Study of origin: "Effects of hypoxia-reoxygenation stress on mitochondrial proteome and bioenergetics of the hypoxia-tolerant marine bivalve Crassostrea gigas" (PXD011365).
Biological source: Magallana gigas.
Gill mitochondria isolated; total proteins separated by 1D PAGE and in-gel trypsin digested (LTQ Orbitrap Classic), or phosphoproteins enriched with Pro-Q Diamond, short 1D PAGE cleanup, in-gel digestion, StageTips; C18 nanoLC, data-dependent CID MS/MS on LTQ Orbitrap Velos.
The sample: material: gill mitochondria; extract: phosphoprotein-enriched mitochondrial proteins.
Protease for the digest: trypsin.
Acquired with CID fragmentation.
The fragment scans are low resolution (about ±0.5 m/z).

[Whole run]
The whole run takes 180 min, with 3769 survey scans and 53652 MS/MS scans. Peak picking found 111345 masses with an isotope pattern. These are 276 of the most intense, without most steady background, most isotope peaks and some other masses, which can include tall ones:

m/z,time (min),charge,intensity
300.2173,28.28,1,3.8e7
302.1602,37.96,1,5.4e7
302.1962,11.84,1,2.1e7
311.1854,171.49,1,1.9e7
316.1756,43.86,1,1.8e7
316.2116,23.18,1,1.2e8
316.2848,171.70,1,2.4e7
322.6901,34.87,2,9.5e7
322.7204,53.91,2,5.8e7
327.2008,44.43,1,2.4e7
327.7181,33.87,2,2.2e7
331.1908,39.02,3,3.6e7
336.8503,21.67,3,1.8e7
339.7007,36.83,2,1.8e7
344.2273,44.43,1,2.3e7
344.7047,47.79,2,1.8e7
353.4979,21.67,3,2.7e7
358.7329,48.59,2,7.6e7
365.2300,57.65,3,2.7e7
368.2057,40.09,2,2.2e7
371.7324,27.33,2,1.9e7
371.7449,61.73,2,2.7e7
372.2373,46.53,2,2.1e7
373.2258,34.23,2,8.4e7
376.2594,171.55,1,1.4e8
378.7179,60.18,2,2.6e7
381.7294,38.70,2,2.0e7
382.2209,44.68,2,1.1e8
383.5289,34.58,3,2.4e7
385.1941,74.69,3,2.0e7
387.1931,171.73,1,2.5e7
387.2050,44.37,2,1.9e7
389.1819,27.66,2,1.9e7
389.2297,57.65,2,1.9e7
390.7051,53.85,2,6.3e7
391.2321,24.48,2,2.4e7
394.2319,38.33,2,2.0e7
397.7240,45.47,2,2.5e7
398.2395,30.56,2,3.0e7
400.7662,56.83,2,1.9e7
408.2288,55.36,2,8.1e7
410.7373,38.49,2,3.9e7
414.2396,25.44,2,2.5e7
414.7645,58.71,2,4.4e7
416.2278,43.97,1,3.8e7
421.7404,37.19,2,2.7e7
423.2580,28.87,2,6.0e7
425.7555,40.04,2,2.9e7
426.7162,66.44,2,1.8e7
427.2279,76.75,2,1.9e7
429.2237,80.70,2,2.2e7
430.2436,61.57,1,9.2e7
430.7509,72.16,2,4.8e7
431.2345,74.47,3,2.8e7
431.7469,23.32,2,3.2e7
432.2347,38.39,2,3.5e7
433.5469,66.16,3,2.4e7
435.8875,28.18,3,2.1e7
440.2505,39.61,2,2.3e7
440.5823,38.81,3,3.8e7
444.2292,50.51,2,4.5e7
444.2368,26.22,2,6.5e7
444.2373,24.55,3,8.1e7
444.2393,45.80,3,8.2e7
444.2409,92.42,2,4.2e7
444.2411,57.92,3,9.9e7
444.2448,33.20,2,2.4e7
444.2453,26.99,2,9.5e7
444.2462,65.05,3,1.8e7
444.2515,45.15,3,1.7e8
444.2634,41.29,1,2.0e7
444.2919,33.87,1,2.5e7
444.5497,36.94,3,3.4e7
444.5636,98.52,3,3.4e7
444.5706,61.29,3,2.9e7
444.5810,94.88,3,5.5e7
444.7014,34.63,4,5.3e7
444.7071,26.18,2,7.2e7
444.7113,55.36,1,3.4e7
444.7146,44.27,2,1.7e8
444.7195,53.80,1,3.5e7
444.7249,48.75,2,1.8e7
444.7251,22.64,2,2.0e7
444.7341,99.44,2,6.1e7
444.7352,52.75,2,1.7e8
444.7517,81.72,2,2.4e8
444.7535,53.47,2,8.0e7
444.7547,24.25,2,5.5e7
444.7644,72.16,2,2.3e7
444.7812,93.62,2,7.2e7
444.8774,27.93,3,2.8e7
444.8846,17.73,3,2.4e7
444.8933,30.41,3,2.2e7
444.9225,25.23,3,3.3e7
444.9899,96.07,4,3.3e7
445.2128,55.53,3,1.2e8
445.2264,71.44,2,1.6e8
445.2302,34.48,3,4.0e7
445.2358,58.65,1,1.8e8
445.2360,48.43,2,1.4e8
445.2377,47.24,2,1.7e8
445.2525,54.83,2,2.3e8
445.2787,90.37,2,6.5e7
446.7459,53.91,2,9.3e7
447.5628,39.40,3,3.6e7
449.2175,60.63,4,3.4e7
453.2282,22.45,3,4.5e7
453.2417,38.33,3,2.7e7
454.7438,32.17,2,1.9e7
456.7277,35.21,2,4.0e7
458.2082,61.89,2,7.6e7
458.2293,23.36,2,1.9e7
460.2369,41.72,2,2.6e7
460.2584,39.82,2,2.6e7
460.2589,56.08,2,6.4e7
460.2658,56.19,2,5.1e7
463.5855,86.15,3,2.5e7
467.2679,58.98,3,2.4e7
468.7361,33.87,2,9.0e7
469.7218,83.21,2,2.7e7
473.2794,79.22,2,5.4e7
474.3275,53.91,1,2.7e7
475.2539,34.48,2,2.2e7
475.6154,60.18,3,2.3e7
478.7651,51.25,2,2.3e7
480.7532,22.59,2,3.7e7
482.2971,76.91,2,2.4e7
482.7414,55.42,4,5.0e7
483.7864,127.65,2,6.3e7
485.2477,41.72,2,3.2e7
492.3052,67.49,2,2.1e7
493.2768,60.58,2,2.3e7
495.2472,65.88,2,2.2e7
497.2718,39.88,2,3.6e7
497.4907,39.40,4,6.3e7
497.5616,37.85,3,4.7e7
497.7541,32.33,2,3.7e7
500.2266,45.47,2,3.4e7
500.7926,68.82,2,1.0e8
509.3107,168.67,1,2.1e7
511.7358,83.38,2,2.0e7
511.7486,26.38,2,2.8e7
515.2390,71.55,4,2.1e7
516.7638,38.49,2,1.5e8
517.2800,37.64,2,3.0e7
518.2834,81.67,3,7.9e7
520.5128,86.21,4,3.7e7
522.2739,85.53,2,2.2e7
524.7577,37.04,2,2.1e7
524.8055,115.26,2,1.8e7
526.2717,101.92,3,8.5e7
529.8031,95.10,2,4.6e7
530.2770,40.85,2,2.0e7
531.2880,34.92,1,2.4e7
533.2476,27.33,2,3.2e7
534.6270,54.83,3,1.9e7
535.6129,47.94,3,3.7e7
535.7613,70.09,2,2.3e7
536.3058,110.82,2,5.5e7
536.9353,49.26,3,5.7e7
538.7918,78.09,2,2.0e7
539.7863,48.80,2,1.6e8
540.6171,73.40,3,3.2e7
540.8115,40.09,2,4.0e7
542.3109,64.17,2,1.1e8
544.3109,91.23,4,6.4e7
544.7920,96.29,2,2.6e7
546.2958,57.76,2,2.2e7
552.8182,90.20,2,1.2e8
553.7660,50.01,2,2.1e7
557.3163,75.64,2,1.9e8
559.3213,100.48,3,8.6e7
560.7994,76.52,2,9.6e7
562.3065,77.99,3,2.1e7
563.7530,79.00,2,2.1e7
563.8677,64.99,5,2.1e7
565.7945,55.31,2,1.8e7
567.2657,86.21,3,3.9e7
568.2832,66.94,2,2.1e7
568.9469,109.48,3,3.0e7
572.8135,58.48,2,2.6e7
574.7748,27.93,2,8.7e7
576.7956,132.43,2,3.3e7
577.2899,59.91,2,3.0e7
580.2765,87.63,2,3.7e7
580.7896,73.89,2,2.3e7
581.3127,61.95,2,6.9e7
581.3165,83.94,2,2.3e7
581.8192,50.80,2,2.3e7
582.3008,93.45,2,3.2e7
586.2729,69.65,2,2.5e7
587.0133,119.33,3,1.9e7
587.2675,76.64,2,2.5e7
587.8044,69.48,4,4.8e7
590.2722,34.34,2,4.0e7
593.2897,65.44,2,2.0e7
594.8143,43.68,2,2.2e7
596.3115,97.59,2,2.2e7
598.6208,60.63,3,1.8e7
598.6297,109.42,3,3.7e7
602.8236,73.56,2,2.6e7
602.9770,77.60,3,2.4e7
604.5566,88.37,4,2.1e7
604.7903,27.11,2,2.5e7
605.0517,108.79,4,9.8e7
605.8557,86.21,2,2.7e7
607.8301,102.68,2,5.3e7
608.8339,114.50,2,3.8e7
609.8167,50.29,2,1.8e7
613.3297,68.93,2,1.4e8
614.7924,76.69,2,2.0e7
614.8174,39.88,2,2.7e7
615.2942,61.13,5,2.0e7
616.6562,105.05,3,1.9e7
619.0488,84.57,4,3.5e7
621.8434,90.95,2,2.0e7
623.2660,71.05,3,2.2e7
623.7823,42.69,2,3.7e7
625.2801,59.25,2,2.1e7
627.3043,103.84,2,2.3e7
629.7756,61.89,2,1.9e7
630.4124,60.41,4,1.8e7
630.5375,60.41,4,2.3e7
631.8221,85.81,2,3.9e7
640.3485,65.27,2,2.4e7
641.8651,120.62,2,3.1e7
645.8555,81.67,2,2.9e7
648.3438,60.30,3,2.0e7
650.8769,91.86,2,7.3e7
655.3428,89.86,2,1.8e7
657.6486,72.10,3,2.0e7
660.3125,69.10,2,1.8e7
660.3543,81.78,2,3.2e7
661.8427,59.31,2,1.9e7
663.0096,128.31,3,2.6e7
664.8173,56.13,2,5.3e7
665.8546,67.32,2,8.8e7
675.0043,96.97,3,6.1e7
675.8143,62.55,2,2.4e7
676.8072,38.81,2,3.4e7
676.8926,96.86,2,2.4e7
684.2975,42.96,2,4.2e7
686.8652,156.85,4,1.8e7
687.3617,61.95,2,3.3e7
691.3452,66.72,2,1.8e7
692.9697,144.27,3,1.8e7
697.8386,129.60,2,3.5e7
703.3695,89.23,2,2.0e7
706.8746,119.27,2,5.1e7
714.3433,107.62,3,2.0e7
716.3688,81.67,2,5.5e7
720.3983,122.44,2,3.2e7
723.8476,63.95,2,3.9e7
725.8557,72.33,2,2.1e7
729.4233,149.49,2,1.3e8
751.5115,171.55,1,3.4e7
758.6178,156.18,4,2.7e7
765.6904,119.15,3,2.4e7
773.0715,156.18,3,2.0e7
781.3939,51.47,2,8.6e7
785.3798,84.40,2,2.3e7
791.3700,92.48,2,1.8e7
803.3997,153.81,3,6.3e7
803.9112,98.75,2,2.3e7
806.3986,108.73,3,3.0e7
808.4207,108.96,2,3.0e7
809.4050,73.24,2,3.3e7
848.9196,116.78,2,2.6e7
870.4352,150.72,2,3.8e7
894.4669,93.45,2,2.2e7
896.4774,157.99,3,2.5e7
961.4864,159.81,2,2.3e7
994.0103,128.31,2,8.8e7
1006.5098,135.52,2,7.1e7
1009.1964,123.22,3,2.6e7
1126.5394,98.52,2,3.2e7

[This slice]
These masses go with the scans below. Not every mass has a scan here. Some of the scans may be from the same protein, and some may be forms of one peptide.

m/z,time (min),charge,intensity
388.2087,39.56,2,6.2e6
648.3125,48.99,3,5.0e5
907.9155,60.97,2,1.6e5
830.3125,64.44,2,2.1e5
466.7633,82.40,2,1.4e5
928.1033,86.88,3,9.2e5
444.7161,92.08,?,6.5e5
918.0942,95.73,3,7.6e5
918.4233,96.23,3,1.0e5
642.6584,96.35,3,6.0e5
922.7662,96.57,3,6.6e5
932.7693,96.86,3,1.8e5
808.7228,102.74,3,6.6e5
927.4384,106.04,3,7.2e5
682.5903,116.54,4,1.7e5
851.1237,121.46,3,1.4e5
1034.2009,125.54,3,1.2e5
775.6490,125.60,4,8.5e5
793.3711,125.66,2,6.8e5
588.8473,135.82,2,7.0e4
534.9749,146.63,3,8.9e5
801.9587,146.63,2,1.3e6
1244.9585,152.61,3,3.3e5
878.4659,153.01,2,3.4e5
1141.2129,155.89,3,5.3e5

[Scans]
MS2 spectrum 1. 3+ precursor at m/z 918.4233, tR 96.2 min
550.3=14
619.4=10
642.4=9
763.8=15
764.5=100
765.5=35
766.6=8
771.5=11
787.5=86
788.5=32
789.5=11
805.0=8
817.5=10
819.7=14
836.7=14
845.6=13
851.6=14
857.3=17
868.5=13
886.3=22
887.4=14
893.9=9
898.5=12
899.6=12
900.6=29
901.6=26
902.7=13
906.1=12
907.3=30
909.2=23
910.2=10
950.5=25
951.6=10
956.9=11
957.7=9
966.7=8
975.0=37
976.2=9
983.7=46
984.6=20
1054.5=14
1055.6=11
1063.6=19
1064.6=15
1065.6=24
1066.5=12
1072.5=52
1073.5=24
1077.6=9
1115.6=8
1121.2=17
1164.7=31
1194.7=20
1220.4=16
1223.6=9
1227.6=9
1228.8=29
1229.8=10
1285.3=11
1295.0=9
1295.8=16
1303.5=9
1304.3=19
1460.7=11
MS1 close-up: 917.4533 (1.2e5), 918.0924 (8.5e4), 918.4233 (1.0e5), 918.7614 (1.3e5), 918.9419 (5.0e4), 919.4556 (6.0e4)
Assignments: y5 619.4, y7 +PA 787.5, y9 +FE 1063.6, y10 +C(cam) 1223.6, y13(2+) +TN(deam)S 763.8, b11 1227.6, b17(2+) 983.7, b23(2+) 1304.3, y8-18 898.5, b17-18(2+) 975.0, y7 13C 788.5, y9 13C 1064.6
Suggested sequence: AYHEQLSVGEITN(deam)SC(cam)FEPANQMVK, possible, 45%; or AYHEQLSVGEITNSC(cam)FEPANQMVK picked at isotope +1, unlikely, 20%; or AYHEQ(deam)LSVGEITNSC(cam)FEPANQMVK, unlikely, 15%
Protein: a variant or close relative of Tubulin alpha chain (CGI_10007570, K1PE00, Magallana gigas), if the peptide is right

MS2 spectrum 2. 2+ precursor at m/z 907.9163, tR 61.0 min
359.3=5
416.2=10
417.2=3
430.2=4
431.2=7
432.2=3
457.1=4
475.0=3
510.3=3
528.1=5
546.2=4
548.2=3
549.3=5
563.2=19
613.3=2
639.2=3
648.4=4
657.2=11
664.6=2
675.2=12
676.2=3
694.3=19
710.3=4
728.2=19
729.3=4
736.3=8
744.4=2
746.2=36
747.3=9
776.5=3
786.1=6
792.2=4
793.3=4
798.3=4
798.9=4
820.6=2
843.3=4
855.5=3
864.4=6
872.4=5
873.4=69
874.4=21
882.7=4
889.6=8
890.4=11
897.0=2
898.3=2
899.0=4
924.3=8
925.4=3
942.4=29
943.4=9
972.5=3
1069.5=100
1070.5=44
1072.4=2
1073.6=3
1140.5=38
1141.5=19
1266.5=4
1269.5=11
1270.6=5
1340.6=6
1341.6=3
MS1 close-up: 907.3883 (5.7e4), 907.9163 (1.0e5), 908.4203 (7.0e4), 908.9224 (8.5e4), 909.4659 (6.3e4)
Assignments: y5 549.3, y6 +V 648.4, y8 +PQ 873.4, y9 +V 972.5, y10 +P 1069.5, y11 +A 1140.5, y12 +E 1269.5, y13 +A 1340.6, b4 475.0, b5 +A 546.2, b6 +E 675.2, b7 +A 746.2, b8 +P 843.3, b9 +V 942.4, b12 +PQV 1266.5, y8-18 855.5, b4-18 457.1, b5-18 528.1, b6-18 657.2, b7-18 728.2, b9-18 924.3, b6 13C 676.2, b7-18 13C 729.3, b7 13C 747.3, y8 13C 874.4, b9-18 13C 925.4, b9 13C 943.4, y10 13C 1070.5, y11 13C 1141.5, y12 13C 1270.6, y13 13C 1341.6
Suggested sequence: DETEAEAPVPQVESGEK, confident, 99%
Protein: NADH dehydrogenase [ubiquinone] iron-sulfur protein 3, mitochondrial (A0A8W8JWT7, Magallana gigas)

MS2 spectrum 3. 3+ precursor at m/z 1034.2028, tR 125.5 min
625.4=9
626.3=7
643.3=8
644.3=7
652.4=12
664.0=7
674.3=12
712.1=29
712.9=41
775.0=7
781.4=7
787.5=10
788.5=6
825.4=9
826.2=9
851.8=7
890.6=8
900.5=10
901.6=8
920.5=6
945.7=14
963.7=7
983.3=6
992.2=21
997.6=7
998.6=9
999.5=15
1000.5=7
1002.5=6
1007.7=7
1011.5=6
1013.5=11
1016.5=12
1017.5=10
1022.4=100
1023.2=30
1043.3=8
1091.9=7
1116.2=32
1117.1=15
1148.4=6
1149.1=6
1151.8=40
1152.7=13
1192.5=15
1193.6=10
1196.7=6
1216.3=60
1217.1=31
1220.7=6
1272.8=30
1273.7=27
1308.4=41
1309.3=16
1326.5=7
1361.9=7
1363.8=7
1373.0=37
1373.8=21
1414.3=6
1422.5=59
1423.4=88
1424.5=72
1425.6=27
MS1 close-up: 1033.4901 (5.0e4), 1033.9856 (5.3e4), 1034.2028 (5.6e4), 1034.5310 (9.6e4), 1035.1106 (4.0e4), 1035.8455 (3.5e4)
Assignments: y6 674.3, y7 +L 787.5, y8 +I 900.5, y10 +YE 1192.5, y13(2+) +NNK 775.0, y14(2+) +T 825.4, y16(2+) +FE 963.7, y17(2+) +G 992.2, y19(2+) +FT 1116.2, y20(2+) +A 1151.8, y21(2+) +E 1216.3, y22(2+) +L 1272.8, y23(2+) +A 1308.4, y24(2+) +E 1373.0, y25(2+) +V 1422.5, b9 1016.5, y9-18 1011.5, b9-17 999.5, y7 13C 788.5, b9-17 13C 1000.5, b9 13C 1017.5, y10 13C 1193.6
Suggested sequence: QKVEALEAFTGFETNNKYEILNSLGQR picked at isotope +1, confident, 98%
Protein: Phospholipid scramblase (A0A8W8J213, Magallana gigas)

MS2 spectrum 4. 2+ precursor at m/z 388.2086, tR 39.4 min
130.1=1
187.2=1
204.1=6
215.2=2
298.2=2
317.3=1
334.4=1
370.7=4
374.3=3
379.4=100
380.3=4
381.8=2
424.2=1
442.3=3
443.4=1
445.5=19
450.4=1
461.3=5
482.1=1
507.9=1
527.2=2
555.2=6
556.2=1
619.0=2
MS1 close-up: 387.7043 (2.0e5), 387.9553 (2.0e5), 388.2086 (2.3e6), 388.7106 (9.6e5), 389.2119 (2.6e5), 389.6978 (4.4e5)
Assignments: y2 +GK 204.1, y5 +SGL 461.3, b2-17 298.2, b4-17 442.3, b5-17 555.2, prec-18(2+) 379.4, b5-17 13C 556.2
Suggested sequence: QWSGLGK, confident, 99%
Protein: Phospholipid scramblase (A0A8W8J213, Magallana gigas)

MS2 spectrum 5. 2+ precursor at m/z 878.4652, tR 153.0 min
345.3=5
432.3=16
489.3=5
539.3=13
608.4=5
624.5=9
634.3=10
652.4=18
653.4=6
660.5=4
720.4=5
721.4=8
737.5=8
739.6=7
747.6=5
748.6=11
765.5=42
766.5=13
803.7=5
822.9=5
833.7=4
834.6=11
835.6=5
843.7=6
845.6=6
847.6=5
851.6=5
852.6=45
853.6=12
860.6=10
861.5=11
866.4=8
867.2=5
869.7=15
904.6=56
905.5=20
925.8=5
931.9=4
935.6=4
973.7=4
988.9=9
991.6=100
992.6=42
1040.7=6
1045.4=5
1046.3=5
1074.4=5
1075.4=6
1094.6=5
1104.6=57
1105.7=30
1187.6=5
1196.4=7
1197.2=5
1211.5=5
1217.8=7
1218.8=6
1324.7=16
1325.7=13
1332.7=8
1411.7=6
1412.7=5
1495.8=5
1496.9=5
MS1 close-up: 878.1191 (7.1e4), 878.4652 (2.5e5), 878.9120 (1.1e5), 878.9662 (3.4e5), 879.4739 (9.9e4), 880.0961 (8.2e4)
Assignments: y3 +PTK 345.3, y4 +S 432.3, y6 +DI 660.5, y8 +PF 904.6, y9 +S 991.6, y10 +L 1104.6, y11 +I 1217.8, y12 +D 1332.7, y13 +Y 1495.8, y13(2+) 748.6, b4 539.3, b5 +I 652.4, b6 +L 765.5, b7 +S 852.6, b11 1324.7, b12 +S 1411.7, y9-18 973.7, b5-18 634.3, b6-18 747.6, b7-18 834.6, a5 624.5, a6 737.5, prec-18(2+) 869.7, b5 13C 653.4, b6 13C 766.5, b7-18 13C 835.6, b7 13C 853.6, y8 13C 905.5, y9 13C 992.6, y10 13C 1105.7, y11 13C 1218.8, b11 13C 1325.7, b12 13C 1412.7, y13 13C 1496.9
Suggested sequence: FLYDILSPFDISPTK, confident, 99%
Protein: VWFA domain-containing protein (A0A8W8KJ78, Magallana gigas)

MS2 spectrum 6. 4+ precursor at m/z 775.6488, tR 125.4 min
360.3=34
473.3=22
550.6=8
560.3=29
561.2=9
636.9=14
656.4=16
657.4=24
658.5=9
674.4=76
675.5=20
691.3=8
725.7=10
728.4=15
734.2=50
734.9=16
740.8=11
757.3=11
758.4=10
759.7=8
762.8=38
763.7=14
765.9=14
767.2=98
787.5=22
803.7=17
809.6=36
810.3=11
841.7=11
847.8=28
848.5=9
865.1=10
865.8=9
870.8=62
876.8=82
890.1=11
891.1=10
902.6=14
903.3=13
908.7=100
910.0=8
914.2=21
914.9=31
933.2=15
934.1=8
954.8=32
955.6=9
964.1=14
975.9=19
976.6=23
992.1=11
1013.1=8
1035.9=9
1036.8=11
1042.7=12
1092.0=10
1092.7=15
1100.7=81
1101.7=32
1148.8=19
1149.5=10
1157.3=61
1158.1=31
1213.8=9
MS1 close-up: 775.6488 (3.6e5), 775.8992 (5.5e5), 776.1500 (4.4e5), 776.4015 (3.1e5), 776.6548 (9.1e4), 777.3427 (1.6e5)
Assignments: y3 +GQR 360.3, y4 +L 473.3, y5 +S 560.3, y6 +N 674.4, y7 +L 787.5, y15(2+) 890.1, y17(2+) +GF 992.1, y18(2+) +T 1042.7, b17(2+) 954.8, b19(2+) +YE 1100.7, b19(3+) 734.2, b20(2+) +I 1157.3, b21(2+) +L 1213.8, b21(3+) 809.6, b23(3+) +NS 876.8, y6-18 656.4, y6-17 657.4, y5 13C 561.2, y6-17 13C 658.5, y6 13C 675.5
Suggested sequence: QKVEALEAFTGFETNNKYEILNSLGQR, confident, 99%
Protein: Phospholipid scramblase (A0A8W8J213, Magallana gigas)

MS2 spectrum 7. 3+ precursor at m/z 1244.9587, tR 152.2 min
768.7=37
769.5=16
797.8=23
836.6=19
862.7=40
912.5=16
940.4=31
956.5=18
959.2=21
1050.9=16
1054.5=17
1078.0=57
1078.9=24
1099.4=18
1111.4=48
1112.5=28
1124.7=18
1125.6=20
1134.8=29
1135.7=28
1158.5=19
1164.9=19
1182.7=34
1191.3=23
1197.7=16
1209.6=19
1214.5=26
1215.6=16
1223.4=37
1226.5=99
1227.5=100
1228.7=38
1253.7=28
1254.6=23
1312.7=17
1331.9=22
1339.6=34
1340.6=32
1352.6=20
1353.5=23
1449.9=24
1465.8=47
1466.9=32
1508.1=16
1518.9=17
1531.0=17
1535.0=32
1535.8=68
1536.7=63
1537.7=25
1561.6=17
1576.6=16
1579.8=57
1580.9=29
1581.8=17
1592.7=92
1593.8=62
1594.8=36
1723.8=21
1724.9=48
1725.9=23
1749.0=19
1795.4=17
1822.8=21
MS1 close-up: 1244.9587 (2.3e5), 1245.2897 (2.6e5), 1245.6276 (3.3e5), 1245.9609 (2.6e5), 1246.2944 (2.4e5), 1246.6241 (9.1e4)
Assignments: no assignments
Suggested sequence: unassigned

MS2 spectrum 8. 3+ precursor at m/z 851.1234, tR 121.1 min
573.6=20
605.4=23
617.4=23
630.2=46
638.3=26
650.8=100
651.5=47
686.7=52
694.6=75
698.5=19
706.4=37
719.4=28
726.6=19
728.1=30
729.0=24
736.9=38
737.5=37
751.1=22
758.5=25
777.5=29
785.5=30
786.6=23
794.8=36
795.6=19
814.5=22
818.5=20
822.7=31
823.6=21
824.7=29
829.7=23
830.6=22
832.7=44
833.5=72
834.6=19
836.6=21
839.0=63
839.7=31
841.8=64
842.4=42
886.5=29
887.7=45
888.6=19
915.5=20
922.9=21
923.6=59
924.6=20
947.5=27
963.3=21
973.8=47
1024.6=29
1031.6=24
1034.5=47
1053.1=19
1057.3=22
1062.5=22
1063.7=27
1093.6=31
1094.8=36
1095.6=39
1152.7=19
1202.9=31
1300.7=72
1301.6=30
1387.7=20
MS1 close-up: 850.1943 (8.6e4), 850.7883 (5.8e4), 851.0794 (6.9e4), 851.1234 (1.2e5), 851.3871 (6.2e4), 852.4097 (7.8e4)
Assignments: y5 605.4, y6 +T 706.4, y7 +A 777.5, y9 +GE 963.3, y20(2+) 1063.7, b12(2+) 573.6, b13(2+) +L 630.2, b14(2+) +I 686.7, b15(2+) +T 736.9, b16(2+) +D 794.8, b18(2+) +GE 887.7, b19(2+) +A 922.9, b20(2+) +T 973.8, b24(2+) 1202.9, b15-18(2+) 728.1, a10 947.5
Suggested sequence: GGRPGLVPQIAVLITDGEATDQNTK picked at isotope +1, probable, 90%; or GGRPGLVPQ(deam)IAVLITDGEATDQNTK, unlikely, 10%
Deamidation and a 13C precursor both add about 1 Da.
Protein: VWFA domain-containing protein (A0A8W8KJ78, Magallana gigas)

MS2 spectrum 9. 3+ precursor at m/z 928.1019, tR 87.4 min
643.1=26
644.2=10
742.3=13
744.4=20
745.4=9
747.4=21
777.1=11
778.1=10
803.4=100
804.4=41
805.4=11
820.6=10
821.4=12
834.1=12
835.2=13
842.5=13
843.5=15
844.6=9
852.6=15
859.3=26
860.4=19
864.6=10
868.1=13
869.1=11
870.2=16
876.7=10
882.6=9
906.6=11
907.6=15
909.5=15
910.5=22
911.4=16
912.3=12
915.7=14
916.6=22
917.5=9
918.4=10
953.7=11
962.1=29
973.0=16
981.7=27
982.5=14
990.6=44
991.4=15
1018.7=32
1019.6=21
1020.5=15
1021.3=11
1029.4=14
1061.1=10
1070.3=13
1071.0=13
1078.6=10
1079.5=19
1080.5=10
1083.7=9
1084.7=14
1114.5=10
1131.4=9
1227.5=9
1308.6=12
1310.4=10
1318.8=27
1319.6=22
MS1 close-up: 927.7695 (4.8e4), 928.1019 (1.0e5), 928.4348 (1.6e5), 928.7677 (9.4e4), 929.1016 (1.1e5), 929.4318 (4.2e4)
Assignments: y7 803.4, y9 +FE 1079.5, y14(2+) 835.2, b6 742.3, b10 1114.5, b11 +I 1227.5, b15(2+) 852.6, b17(2+) +FE 990.6, b20(2+) +PAN 1131.4, b23(2+) +QM(ox)V 1318.8, y7 13C 804.4, y9 13C 1080.5
Suggested sequence: AYHEQLSVGEITNSC(pam)FEPANQM(ox)VK, unlikely, 30%; or AYHEQLTVADITNSC(cam)FEPANQM(ox)VK, unlikely, 10%
More than one sequence is compatible with the scan.
Protein: a variant or close relative of Tubulin alpha chain (CGI_10007570, K1PE00, Magallana gigas), if the peptide is right

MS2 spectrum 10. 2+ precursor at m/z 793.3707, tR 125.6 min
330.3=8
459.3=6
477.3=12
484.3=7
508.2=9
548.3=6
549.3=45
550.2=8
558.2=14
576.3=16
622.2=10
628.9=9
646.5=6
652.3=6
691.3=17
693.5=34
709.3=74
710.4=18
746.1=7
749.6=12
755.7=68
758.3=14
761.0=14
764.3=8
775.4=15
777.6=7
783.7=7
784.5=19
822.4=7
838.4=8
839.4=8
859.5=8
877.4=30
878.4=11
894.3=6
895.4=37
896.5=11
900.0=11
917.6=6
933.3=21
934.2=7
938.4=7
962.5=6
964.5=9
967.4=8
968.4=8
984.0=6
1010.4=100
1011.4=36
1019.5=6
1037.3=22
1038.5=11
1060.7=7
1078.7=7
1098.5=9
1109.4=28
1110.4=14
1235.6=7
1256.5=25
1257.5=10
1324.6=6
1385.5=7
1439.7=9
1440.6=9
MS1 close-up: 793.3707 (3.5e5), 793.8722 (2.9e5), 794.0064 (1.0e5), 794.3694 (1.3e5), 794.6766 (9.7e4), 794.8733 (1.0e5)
Assignments: y5 549.3, y6 +C(cam) 709.3, y7 +W 895.4, y8 +D 1010.4, y9 +V 1109.4, y10 +F 1256.5, y10(2+) 628.9, y11 +E 1385.5, y11(2+) 693.5, b3 +SIE 330.3, b4 +F 477.3, b5 +V 576.3, b6 +D 691.3, b7 +W 877.4, b8 +C(cam) 1037.3, b10 +PT 1235.6, b12 +GF 1439.7, b5-18 558.2, b8-18 1019.5, a5 548.3, prec-18(2+) 784.5, y5 13C 550.2, y6 13C 710.4, b7 13C 878.4, y7 13C 896.5, y8 13C 1011.4, y9 13C 1110.4, y10 13C 1257.5, b12 13C 1440.6
Suggested sequence: SIEFVDWC(cam)PTGFK, confident, 99%
Protein: a variant or close relative of Tubulin alpha chain (CGI_10007570, K1PE00, Magallana gigas)

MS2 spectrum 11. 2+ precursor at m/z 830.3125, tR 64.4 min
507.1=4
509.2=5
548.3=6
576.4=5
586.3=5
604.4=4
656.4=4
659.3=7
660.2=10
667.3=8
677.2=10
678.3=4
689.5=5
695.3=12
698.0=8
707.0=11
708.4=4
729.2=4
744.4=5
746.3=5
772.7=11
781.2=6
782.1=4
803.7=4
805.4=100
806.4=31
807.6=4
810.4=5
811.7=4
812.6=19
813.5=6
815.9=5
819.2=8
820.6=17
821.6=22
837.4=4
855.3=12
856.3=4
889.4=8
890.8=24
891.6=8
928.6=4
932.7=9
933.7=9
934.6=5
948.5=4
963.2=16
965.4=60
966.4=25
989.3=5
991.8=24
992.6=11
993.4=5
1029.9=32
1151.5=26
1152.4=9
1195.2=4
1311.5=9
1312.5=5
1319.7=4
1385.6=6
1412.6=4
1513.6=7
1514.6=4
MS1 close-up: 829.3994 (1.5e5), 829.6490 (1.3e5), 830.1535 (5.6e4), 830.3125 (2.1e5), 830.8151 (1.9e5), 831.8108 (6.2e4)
Assignments: y4 548.3, y5 +C(cam) 708.4, y6 +P 805.4, y7 +C(cam) 965.4, y8 +W 1151.5, y8(2+) 576.4, y9 +C(cam) 1311.5, y9(2+) 656.4, b4 509.2, b5 +W 695.3, b6 +C(cam) 855.3, b10 1385.6, b11 +Q 1513.6, y7-17 948.5, b5-18 677.2, a5 667.3, prec-18(2+) 821.6, y6 13C 806.4, b6 13C 856.3, y7 13C 966.4, y8 13C 1152.4, y9 13C 1312.5, b11 13C 1514.6
Suggested sequence: C(pam)SSC(cam)WC(cam)PC(cam)C(cam)LQK, likely, 70%
Protein: Phospholipid scramblase (A0A8W8J213, Magallana gigas), if the peptide is right

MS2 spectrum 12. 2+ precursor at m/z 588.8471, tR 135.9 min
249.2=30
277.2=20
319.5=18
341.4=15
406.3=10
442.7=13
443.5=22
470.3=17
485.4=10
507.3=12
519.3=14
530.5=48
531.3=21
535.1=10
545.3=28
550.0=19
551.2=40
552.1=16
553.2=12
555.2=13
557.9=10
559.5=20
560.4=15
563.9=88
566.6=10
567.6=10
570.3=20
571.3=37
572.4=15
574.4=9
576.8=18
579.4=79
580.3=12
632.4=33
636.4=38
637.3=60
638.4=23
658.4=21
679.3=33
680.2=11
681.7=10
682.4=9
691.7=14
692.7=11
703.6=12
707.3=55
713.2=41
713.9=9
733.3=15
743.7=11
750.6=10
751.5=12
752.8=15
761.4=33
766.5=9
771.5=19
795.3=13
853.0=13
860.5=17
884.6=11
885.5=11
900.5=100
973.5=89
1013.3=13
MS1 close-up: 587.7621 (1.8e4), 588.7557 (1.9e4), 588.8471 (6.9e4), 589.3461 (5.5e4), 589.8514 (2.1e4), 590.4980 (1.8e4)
Assignments: y5 545.3, y6 +L 658.4, y7 +L 771.5, y8 +E 900.5, y9(2+) +I 507.3, b2 +YI 277.2, b3 +E 406.3, b4 +L 519.3, b5 +L 632.4, b6 +E 761.4, b7 +V 860.5, b8 +L 973.5, a2 249.2, prec-18(2+) 579.4
Suggested sequence: YIELLEVLKG, confident, 99%
Protein: Glycerol-3-phosphate acyltransferase 1, mitochondrial (CGI_10006849, K1PMP0, Magallana gigas)

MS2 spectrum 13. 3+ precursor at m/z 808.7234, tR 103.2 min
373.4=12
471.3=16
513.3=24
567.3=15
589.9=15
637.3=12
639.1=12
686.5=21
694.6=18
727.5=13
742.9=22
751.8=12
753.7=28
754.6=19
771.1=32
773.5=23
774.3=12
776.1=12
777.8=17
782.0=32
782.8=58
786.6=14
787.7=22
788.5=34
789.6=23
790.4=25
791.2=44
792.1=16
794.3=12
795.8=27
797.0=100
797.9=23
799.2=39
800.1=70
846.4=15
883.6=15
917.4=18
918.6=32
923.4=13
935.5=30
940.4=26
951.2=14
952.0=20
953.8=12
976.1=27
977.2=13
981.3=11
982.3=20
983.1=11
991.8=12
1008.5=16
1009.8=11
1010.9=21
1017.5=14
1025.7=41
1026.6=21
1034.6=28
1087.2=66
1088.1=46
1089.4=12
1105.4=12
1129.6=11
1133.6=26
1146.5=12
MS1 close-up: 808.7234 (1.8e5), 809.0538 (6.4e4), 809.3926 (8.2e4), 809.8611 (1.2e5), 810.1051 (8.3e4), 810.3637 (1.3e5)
Assignments: y3 +PTR 373.4, y6 +VDV 686.5, y7 +C(cam) 846.4, y8 +A 917.4, b10(2+) 589.9, b13(2+) +VDI 753.7, b16(2+) +AC(cam)V 918.6, b17(2+) +D 976.1, b18(2+) +V 1025.7, b8 or y17-18(2+) 951.2
Suggested sequence: DHHNAQFTNIVDIAC(cam)VDVPTR picked at isotope +2, probable, 90%
Protein: NADH dehydrogenase [ubiquinone] iron-sulfur protein 3, mitochondrial (A0A8W8JWT7, Magallana gigas)

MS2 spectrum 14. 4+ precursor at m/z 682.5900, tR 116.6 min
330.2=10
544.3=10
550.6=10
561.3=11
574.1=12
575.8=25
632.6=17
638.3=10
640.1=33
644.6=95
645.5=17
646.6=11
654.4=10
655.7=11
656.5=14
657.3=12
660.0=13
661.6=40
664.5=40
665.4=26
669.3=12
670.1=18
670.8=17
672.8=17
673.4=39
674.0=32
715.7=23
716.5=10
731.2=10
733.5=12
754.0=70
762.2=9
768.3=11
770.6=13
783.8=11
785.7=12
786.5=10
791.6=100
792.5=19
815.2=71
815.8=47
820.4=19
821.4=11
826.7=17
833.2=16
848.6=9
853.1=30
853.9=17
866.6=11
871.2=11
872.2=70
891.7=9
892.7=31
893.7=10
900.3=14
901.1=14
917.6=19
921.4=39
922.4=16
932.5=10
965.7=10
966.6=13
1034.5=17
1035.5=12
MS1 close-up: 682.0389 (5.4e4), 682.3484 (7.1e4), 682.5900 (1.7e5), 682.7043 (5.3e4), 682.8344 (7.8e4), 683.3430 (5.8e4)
Assignments: no assignments
Suggested sequence: not identified

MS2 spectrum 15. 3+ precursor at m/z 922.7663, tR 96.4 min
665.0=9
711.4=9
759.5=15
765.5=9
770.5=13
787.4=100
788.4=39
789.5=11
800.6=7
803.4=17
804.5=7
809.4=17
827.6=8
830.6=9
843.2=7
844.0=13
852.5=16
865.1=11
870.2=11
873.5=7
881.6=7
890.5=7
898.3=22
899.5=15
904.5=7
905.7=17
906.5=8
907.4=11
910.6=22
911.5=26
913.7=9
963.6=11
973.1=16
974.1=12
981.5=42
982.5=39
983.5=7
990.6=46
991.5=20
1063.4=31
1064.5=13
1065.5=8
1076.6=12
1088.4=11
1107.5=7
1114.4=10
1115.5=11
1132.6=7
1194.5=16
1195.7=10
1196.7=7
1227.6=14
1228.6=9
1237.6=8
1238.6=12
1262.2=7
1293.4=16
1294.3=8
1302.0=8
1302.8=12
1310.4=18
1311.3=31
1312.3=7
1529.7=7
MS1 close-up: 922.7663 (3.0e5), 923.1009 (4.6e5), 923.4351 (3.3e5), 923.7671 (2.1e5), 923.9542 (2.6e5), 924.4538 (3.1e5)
Assignments: y7 787.4, y9 +FE 1063.4, y10 +C(pam) 1237.6, y13(2+) +TNS 770.5, b10 1114.4, b11 +I 1227.6, b12(2+) +T 665.0, b14 +NS 1529.7, b14(2+) 765.5, b15(2+) +C(pam) 852.5, b17(2+) +FE 990.6, y8-18 898.3, b17-18(2+) 981.5, y7 13C 788.4, y8-18 13C 899.5, y9 13C 1064.5, b11 13C 1228.6
Suggested sequence: AYHEQLSVGEITNSC(pam)FEPANQMVK, possible, 40%
Protein: a variant or close relative of Tubulin alpha chain (CGI_10007570, K1PE00, Magallana gigas), if the peptide is right

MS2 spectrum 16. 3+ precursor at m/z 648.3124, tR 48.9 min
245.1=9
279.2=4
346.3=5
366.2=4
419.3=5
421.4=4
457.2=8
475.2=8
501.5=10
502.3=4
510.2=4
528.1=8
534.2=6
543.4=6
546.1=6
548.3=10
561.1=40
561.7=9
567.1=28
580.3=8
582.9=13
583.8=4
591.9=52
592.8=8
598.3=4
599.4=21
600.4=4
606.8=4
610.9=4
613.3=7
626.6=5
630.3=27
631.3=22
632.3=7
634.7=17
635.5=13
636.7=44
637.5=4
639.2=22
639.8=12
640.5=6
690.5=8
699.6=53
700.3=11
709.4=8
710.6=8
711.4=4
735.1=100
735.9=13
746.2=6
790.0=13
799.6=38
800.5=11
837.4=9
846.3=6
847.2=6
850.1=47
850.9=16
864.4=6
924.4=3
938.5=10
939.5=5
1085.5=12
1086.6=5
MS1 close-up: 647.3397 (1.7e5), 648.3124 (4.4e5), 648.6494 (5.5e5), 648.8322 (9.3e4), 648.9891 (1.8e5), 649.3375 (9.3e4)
Against scan 2, this peptide measures about 128.10 Da heavier. Recurring here: that scan's b4, b5 and b7.
Assignments: y5 548.3, y9(2+) 501.5, y11(2+) +PV 599.4, y12(2+) +A 634.7, y13(2+) +E 699.6, y14(2+) +A 735.1, y15(2+) +E 799.6, y16(2+) +T 850.1, y16(3+) 567.1, b2 +DE 245.1, b3 +T 346.3, b4 +E 475.2, b5 +A 546.1, b7 +EA 746.2, b4-18 457.2, b9-18 924.4
Suggested sequence: DETEAEAPVPQVESGEKK, probable, 90%
Protein: NADH dehydrogenase [ubiquinone] iron-sulfur protein 3, mitochondrial (A0A8W8JWT7, Magallana gigas)

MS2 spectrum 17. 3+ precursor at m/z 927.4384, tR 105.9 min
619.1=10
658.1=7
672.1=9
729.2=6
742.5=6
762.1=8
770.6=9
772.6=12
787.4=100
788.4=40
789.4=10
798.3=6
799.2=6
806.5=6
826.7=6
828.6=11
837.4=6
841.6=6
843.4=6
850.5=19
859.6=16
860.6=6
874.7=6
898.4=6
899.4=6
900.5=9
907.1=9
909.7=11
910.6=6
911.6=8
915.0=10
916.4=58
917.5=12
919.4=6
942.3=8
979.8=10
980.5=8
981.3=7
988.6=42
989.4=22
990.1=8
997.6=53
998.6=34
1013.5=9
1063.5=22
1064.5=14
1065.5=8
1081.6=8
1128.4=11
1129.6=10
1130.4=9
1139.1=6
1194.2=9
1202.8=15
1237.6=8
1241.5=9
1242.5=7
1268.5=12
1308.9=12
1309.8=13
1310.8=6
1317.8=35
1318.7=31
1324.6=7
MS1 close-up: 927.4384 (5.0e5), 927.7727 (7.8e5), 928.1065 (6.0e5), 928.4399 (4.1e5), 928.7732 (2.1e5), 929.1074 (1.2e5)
Assignments: y7 787.4, y8 +E 916.4, y9 +F 1063.5, y10 +C(pam) 1237.6, y13(2+) +TNS 770.6, b7 843.4, b8 +V 942.3, b9 +A 1013.5, b10 +D 1128.4, b11 +I 1241.5, b14(2+) +TNS 772.6, b15(2+) +C(pam) 859.6, b17(2+) +FE 997.6, b19(2+) +PA 1081.6, b21(2+) +NQ 1202.8, b22(2+) +M 1268.5, b23(2+) +V 1317.8, y8-18 898.4, y8-17 899.4, b15-18(2+) 850.5, b17-18(2+) 988.6, y5 or y10(2+) 619.1, y7 13C 788.4, y8 13C 917.5, y9 13C 1064.5, b11 13C 1242.5
Suggested sequence: AYHEQLTVADITNSC(pam)FEPANQMVK, probable, 90%
Protein: Tubulin alpha chain (CGI_10007570, K1PE00, Magallana gigas)

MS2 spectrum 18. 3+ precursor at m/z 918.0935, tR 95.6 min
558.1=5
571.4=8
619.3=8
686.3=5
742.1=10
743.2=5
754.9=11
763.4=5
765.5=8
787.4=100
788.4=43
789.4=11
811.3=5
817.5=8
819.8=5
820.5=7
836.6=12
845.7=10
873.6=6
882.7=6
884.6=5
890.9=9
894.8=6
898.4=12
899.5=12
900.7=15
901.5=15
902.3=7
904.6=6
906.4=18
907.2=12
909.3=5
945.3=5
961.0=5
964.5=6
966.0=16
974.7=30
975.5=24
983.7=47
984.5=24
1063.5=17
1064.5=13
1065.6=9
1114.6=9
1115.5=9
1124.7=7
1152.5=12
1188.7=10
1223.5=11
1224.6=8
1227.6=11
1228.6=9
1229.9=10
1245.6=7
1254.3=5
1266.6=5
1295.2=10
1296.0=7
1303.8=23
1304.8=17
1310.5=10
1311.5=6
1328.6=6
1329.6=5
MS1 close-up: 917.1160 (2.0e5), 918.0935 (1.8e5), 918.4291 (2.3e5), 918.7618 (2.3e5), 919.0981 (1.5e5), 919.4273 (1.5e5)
Assignments: y5 619.3, y7 +PA 787.4, y9 +FE 1063.5, y10 +C(cam) 1223.5, y11 +S 1310.5, y13(2+) +TN 763.4, y14(2+) +I 819.8, y15(2+) +E 884.6, b10 1114.6, b11 +I 1227.6, b12 +T 1328.6, b14(2+) +NS 765.5, b15(2+) +C(cam) 845.7, b17(2+) +FE 983.7, b20(2+) +PAN 1124.7, b21(2+) +Q 1188.7, b23(2+) +MV 1303.8, y8-18 898.4, b17-18(2+) or b17-17(2+) 974.7, y7 13C 788.4, y9 13C 1064.5, y10 13C 1224.6, b11 13C 1228.6, b12 13C 1329.6
Suggested sequence: AYHEQLSVGEITNSC(cam)FEPANQMVK, confident, 99%
Protein: a variant or close relative of Tubulin alpha chain (CGI_10007570, K1PE00, Magallana gigas)

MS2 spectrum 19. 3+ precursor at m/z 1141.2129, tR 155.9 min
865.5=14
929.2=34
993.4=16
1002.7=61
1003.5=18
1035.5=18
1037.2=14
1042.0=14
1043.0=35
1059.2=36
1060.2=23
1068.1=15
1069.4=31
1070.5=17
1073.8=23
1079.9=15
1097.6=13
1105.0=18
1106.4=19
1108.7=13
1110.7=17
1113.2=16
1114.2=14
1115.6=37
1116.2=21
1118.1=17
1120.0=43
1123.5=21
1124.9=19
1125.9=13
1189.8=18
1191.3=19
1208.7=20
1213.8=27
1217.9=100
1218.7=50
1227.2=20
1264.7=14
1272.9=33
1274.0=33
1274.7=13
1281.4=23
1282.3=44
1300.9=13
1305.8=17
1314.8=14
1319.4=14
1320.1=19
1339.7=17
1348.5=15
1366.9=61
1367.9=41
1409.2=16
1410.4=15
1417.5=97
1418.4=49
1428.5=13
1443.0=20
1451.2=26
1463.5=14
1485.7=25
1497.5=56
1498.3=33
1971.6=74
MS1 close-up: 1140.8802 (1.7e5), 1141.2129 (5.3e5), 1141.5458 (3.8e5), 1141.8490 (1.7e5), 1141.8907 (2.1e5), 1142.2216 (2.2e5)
Assignments: y7 865.5, y9 +GF 1069.4, y11 +GS 1213.8, y12 +T 1314.8, y14 +GG 1428.5, y15 +G 1485.7, y18(2+) +HSF 929.2, y19(2+) +F 1002.7, y20(2+) +I 1059.2, y21(2+) +L 1115.6, y23(2+) +GF 1217.9, y24(2+) +Q(deam) 1282.3, y26(2+) +GL 1366.9, y27(2+) +T 1417.5, y28(2+) +C(cam) 1497.5, y30(3+) +DQ 1079.9, b12 1305.8, b21(2+) 1105.0, y23-18(2+) 1208.7, y9 13C 1070.5
Suggested sequence: LADQC(cam)TGLQ(deam)GFLIFHSFGGGTGSGFTSLLM(ox)ER, possible, 55%; or LADQ(deam)C(cam)TGLQGFLIFHSFGGGTGSGFTSLLM(ox)ER, unlikely, 15%
The peaks do not settle the modification site.
Protein: Tubulin alpha chain (CGI_10007570, K1PE00, Magallana gigas), if the peptide is right

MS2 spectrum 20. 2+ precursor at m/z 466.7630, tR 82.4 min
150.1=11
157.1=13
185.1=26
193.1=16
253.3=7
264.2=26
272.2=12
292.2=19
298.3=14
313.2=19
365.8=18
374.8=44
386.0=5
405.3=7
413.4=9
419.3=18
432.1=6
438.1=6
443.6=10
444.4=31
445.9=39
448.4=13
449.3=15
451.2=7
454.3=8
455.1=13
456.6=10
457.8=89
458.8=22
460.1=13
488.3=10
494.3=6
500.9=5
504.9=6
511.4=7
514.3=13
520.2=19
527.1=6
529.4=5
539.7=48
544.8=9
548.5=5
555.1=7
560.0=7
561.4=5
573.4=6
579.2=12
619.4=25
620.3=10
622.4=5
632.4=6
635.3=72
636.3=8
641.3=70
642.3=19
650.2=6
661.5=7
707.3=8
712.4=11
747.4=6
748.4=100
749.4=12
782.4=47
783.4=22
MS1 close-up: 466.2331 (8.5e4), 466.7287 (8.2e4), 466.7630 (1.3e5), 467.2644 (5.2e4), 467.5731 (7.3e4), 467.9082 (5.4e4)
Assignments: y2 +PR 272.2, y3 +F 419.3, y4 +T 520.2, y5 +D 635.3, y6 +I 748.4, y6(2+) 374.8, b2 +AL 185.1, b3 +I 298.3, b4 +D 413.4, b5 +T 514.3, b6 +F 661.5, a2 or y1-18 157.1, prec-18(2+) 457.8, y5 13C 636.3, y6 13C 749.4
Suggested sequence: ALIDTFPR, likely, 75%
Protein: NADAR domain-containing protein (CGI_10019576, K1PZG6, Magallana gigas), if the peptide is right

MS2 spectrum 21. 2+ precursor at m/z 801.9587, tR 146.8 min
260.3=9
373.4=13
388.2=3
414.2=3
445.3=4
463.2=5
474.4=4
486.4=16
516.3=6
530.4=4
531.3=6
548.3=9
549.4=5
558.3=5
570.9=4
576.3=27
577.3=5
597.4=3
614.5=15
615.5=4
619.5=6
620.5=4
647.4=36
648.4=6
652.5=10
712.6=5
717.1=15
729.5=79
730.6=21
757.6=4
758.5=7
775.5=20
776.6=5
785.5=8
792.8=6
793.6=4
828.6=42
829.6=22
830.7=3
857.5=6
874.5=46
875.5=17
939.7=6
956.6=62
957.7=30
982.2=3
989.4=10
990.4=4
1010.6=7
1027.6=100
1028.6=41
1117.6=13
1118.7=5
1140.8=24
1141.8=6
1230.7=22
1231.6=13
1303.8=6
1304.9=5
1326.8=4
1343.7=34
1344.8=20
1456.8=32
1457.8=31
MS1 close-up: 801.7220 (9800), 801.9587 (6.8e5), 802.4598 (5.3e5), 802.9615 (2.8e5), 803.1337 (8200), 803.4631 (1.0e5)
Assignments: y2 +IK 260.3, y3 +L 373.4, y4 +L 486.4, y5 +Q 614.5, y6 +D 729.5, y7 +V 828.6, y8 +Q 956.6, y9 +A 1027.6, y10 +L 1140.8, y10(2+) 570.9, y11 +Y 1303.8, y11(2+) 652.5, y12(2+) +E 717.1, b4 463.2, b5 +L 576.3, b6 +A 647.4, b7 +Q 775.5, b8 +V 874.5, b9 +D 989.4, b10 +Q 1117.6, b11 +L 1230.7, b12 +L 1343.7, b13 +I 1456.8, y5-17 597.4, y6-17 712.6, y8-17 939.7, y9-17 1010.6, b4-18 445.3, b5-18 558.3, b7-17 758.5, b8-17 857.5, b12-17 1326.8, a5 548.3, a6 619.5, b5 13C 577.3, y5 13C 615.5, b6 13C 648.4, y6 13C 730.6, b7 13C 776.6, y7 13C 829.6, b8 13C 875.5, y8 13C 957.7, b9 13C 990.4, y9 13C 1028.6, b10 13C 1118.7, y10 13C 1141.8, b11 13C 1231.6, y11 13C 1304.9, b12 13C 1344.8, b13 13C 1457.8
Suggested sequence: GLEYLAQVDQLLIK, confident, 99%
Protein: Phospholipid scramblase (A0A8W8J213, Magallana gigas)

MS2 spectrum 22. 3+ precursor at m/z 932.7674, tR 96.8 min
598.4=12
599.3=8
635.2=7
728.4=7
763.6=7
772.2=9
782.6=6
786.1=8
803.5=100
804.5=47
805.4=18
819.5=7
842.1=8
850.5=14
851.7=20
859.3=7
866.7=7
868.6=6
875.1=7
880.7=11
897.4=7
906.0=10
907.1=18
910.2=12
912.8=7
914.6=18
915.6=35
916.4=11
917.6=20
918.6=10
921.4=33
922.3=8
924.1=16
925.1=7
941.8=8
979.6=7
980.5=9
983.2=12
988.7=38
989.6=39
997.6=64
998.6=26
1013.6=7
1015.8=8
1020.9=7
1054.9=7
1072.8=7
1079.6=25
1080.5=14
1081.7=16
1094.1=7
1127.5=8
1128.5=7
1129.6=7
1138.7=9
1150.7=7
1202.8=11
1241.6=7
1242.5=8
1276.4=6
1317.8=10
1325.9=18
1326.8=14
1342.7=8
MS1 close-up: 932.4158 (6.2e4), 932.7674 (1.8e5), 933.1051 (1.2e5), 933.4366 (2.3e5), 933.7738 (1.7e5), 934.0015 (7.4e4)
Against scan 17, the neutral mass is about 15.99 Da heavier. Shared peaks include that scan's b9, b11, b14(2+), b15(2+), b17(2+), b19(2+) and b21(2+). Shifted by that mass, divided by the ion's charge: that scan's b23(2+) to 1325.9, y7 to 803.5, y9 to 1079.6.
Assignments: y5 635.2, y7 +PA 803.5, y9 +FE 1079.6, b9 1013.6, b11 +DI 1241.6, b12 +T 1342.7, b14(2+) +NS 772.2, b15(2+) +C(pam) 859.3, b17(2+) +FE 997.6, b19(2+) +PA 1081.7, b20(2+) +N 1138.7, b21(2+) +Q 1202.8, b23(2+) +M(ox)V 1325.9, b15-18(2+) 850.5, b16-18(2+) 924.1, b17-18(2+) 988.7, a8 or y8-18 914.6, y7 13C 804.5, y9 13C 1080.5
Suggested sequence: AYHEQLTVADITNSC(pam)FEPANQM(ox)VK, likely, 75%
Protein: Tubulin alpha chain (CGI_10007570, K1PE00, Magallana gigas), if the peptide is right

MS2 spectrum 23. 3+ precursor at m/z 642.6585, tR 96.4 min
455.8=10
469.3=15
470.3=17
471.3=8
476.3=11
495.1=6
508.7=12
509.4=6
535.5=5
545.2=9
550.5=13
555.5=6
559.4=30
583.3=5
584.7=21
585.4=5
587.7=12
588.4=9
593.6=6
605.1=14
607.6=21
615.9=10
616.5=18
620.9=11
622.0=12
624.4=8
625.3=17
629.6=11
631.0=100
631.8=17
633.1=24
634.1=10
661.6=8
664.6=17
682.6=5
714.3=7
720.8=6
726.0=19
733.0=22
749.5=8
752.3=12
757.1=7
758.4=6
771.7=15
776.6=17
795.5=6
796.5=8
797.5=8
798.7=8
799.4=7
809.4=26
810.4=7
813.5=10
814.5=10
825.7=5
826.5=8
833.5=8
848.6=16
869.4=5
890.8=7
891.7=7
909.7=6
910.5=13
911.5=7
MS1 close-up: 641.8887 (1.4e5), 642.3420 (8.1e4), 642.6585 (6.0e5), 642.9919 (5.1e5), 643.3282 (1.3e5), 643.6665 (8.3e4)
Assignments: y4 476.3, y5 +E 605.1, y6 +F 752.3, y7 +G 809.4, y8 +T 910.5, y8(2+) 455.8, y11(2+) +EAF 629.6, b8 869.4, b9(2+) +F 508.7, b10(2+) +T 559.4, b12(2+) +GF 661.6, b13(2+) +E 726.0, b14(2+) +T 776.6, b15(2+) +N 833.5, y7 13C 810.4, y8 13C 911.5
Suggested sequence: QKVEALEAFTGFETNNK, confident, 99%
Protein: Phospholipid scramblase (A0A8W8J213, Magallana gigas)

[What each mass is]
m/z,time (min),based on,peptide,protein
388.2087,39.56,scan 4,QWSGLGK,Phospholipid scramblase (A0A8W8J213)
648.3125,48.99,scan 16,DETEAEAPVPQVESGEKK,"NADH dehydrogenase [ubiquinone] iron-sulfur protein 3, mitochondrial (A0A8W8JWT7)"
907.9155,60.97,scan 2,DETEAEAPVPQVESGEK,"NADH dehydrogenase [ubiquinone] iron-sulfur protein 3, mitochondrial (A0A8W8JWT7)"
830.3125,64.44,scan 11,C(pam)SSC(cam)WC(cam)PC(cam)C(cam)LQK (uncertain),"Phospholipid scramblase (A0A8W8J213), if the peptide is right"
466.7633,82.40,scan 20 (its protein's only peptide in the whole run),ALIDTFPR (uncertain),"NADAR domain-containing protein (K1PZG6), if the peptide is right (rests on one peptide)"
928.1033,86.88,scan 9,AYHEQLSVGEITNSC(pam)FEPANQM(ox)VK (only a guess),"a variant or close relative of Tubulin alpha chain (K1PE00), if the peptide is right"
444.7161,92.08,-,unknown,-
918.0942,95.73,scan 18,AYHEQLSVGEITNSC(cam)FEPANQMVK,a variant or close relative of Tubulin alpha chain (K1PE00)
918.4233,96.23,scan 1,AYHEQLSVGEITN(deam)SC(cam)FEPANQMVK (only a guess),"a variant or close relative of Tubulin alpha chain (K1PE00), if the peptide is right"
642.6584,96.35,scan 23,QKVEALEAFTGFETNNK,Phospholipid scramblase (A0A8W8J213)
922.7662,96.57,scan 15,AYHEQLSVGEITNSC(pam)FEPANQMVK (only a guess),"a variant or close relative of Tubulin alpha chain (K1PE00), if the peptide is right"
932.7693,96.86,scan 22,AYHEQLTVADITNSC(pam)FEPANQM(ox)VK (uncertain),"Tubulin alpha chain (K1PE00), if the peptide is right"
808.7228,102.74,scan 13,DHHNAQFTNIVDIAC(cam)VDVPTR picked at isotope +2,"NADH dehydrogenase [ubiquinone] iron-sulfur protein 3, mitochondrial (A0A8W8JWT7)"
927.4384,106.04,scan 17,AYHEQLTVADITNSC(pam)FEPANQMVK,Tubulin alpha chain (K1PE00)
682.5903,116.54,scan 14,unknown,-
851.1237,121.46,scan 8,GGRPGLVPQIAVLITDGEATDQNTK picked at isotope +1,VWFA domain-containing protein (A0A8W8KJ78)
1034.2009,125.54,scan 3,QKVEALEAFTGFETNNKYEILNSLGQR picked at isotope +1,Phospholipid scramblase (A0A8W8J213)
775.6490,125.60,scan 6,QKVEALEAFTGFETNNKYEILNSLGQR,Phospholipid scramblase (A0A8W8J213)
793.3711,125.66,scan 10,SIEFVDWC(cam)PTGFK,a variant or close relative of Tubulin alpha chain (K1PE00)
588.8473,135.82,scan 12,YIELLEVLKG,"Glycerol-3-phosphate acyltransferase 1, mitochondrial (K1PMP0)"
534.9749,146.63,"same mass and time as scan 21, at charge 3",GLEYLAQVDQLLIK,Phospholipid scramblase (A0A8W8J213)
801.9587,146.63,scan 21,GLEYLAQVDQLLIK,Phospholipid scramblase (A0A8W8J213)
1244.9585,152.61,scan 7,unknown,-
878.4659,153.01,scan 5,FLYDILSPFDISPTK,VWFA domain-containing protein (A0A8W8KJ78)
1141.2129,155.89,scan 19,LADQC(cam)TGLQ(deam)GFLIFHSFGGGTGSGFTSLLM(ox)ER (uncertain),"Tubulin alpha chain (K1PE00), if the peptide is right"

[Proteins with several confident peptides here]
- Scans 2, 13 and 16: 3 peptides of NADH dehydrogenase [ubiquinone] iron-sulfur protein 3, mitochondrial (A0A8W8JWT7, Magallana gigas). These scans cover residues 105-125 and 252-269 of its 269 residues.
- Scans 3, 4, 6, 21 and 23: 4 peptides of Phospholipid scramblase (A0A8W8J213, Magallana gigas). These scans cover residues 50-90 and 214-220 of its 270 residues. Scan 11 may belong here too.
- Scans 5 and 8: 2 peptides of VWFA domain-containing protein (A0A8W8KJ78, Magallana gigas). These scans cover residues 49-63 and 338-362 of its 422 residues.
- Scans 10, 17 and 18: 3 peptides of Tubulin alpha chain (CGI_10007570, K1PE00, Magallana gigas) or of its close relatives. Scans 1, 9, 15, 19 and 22 may belong here too.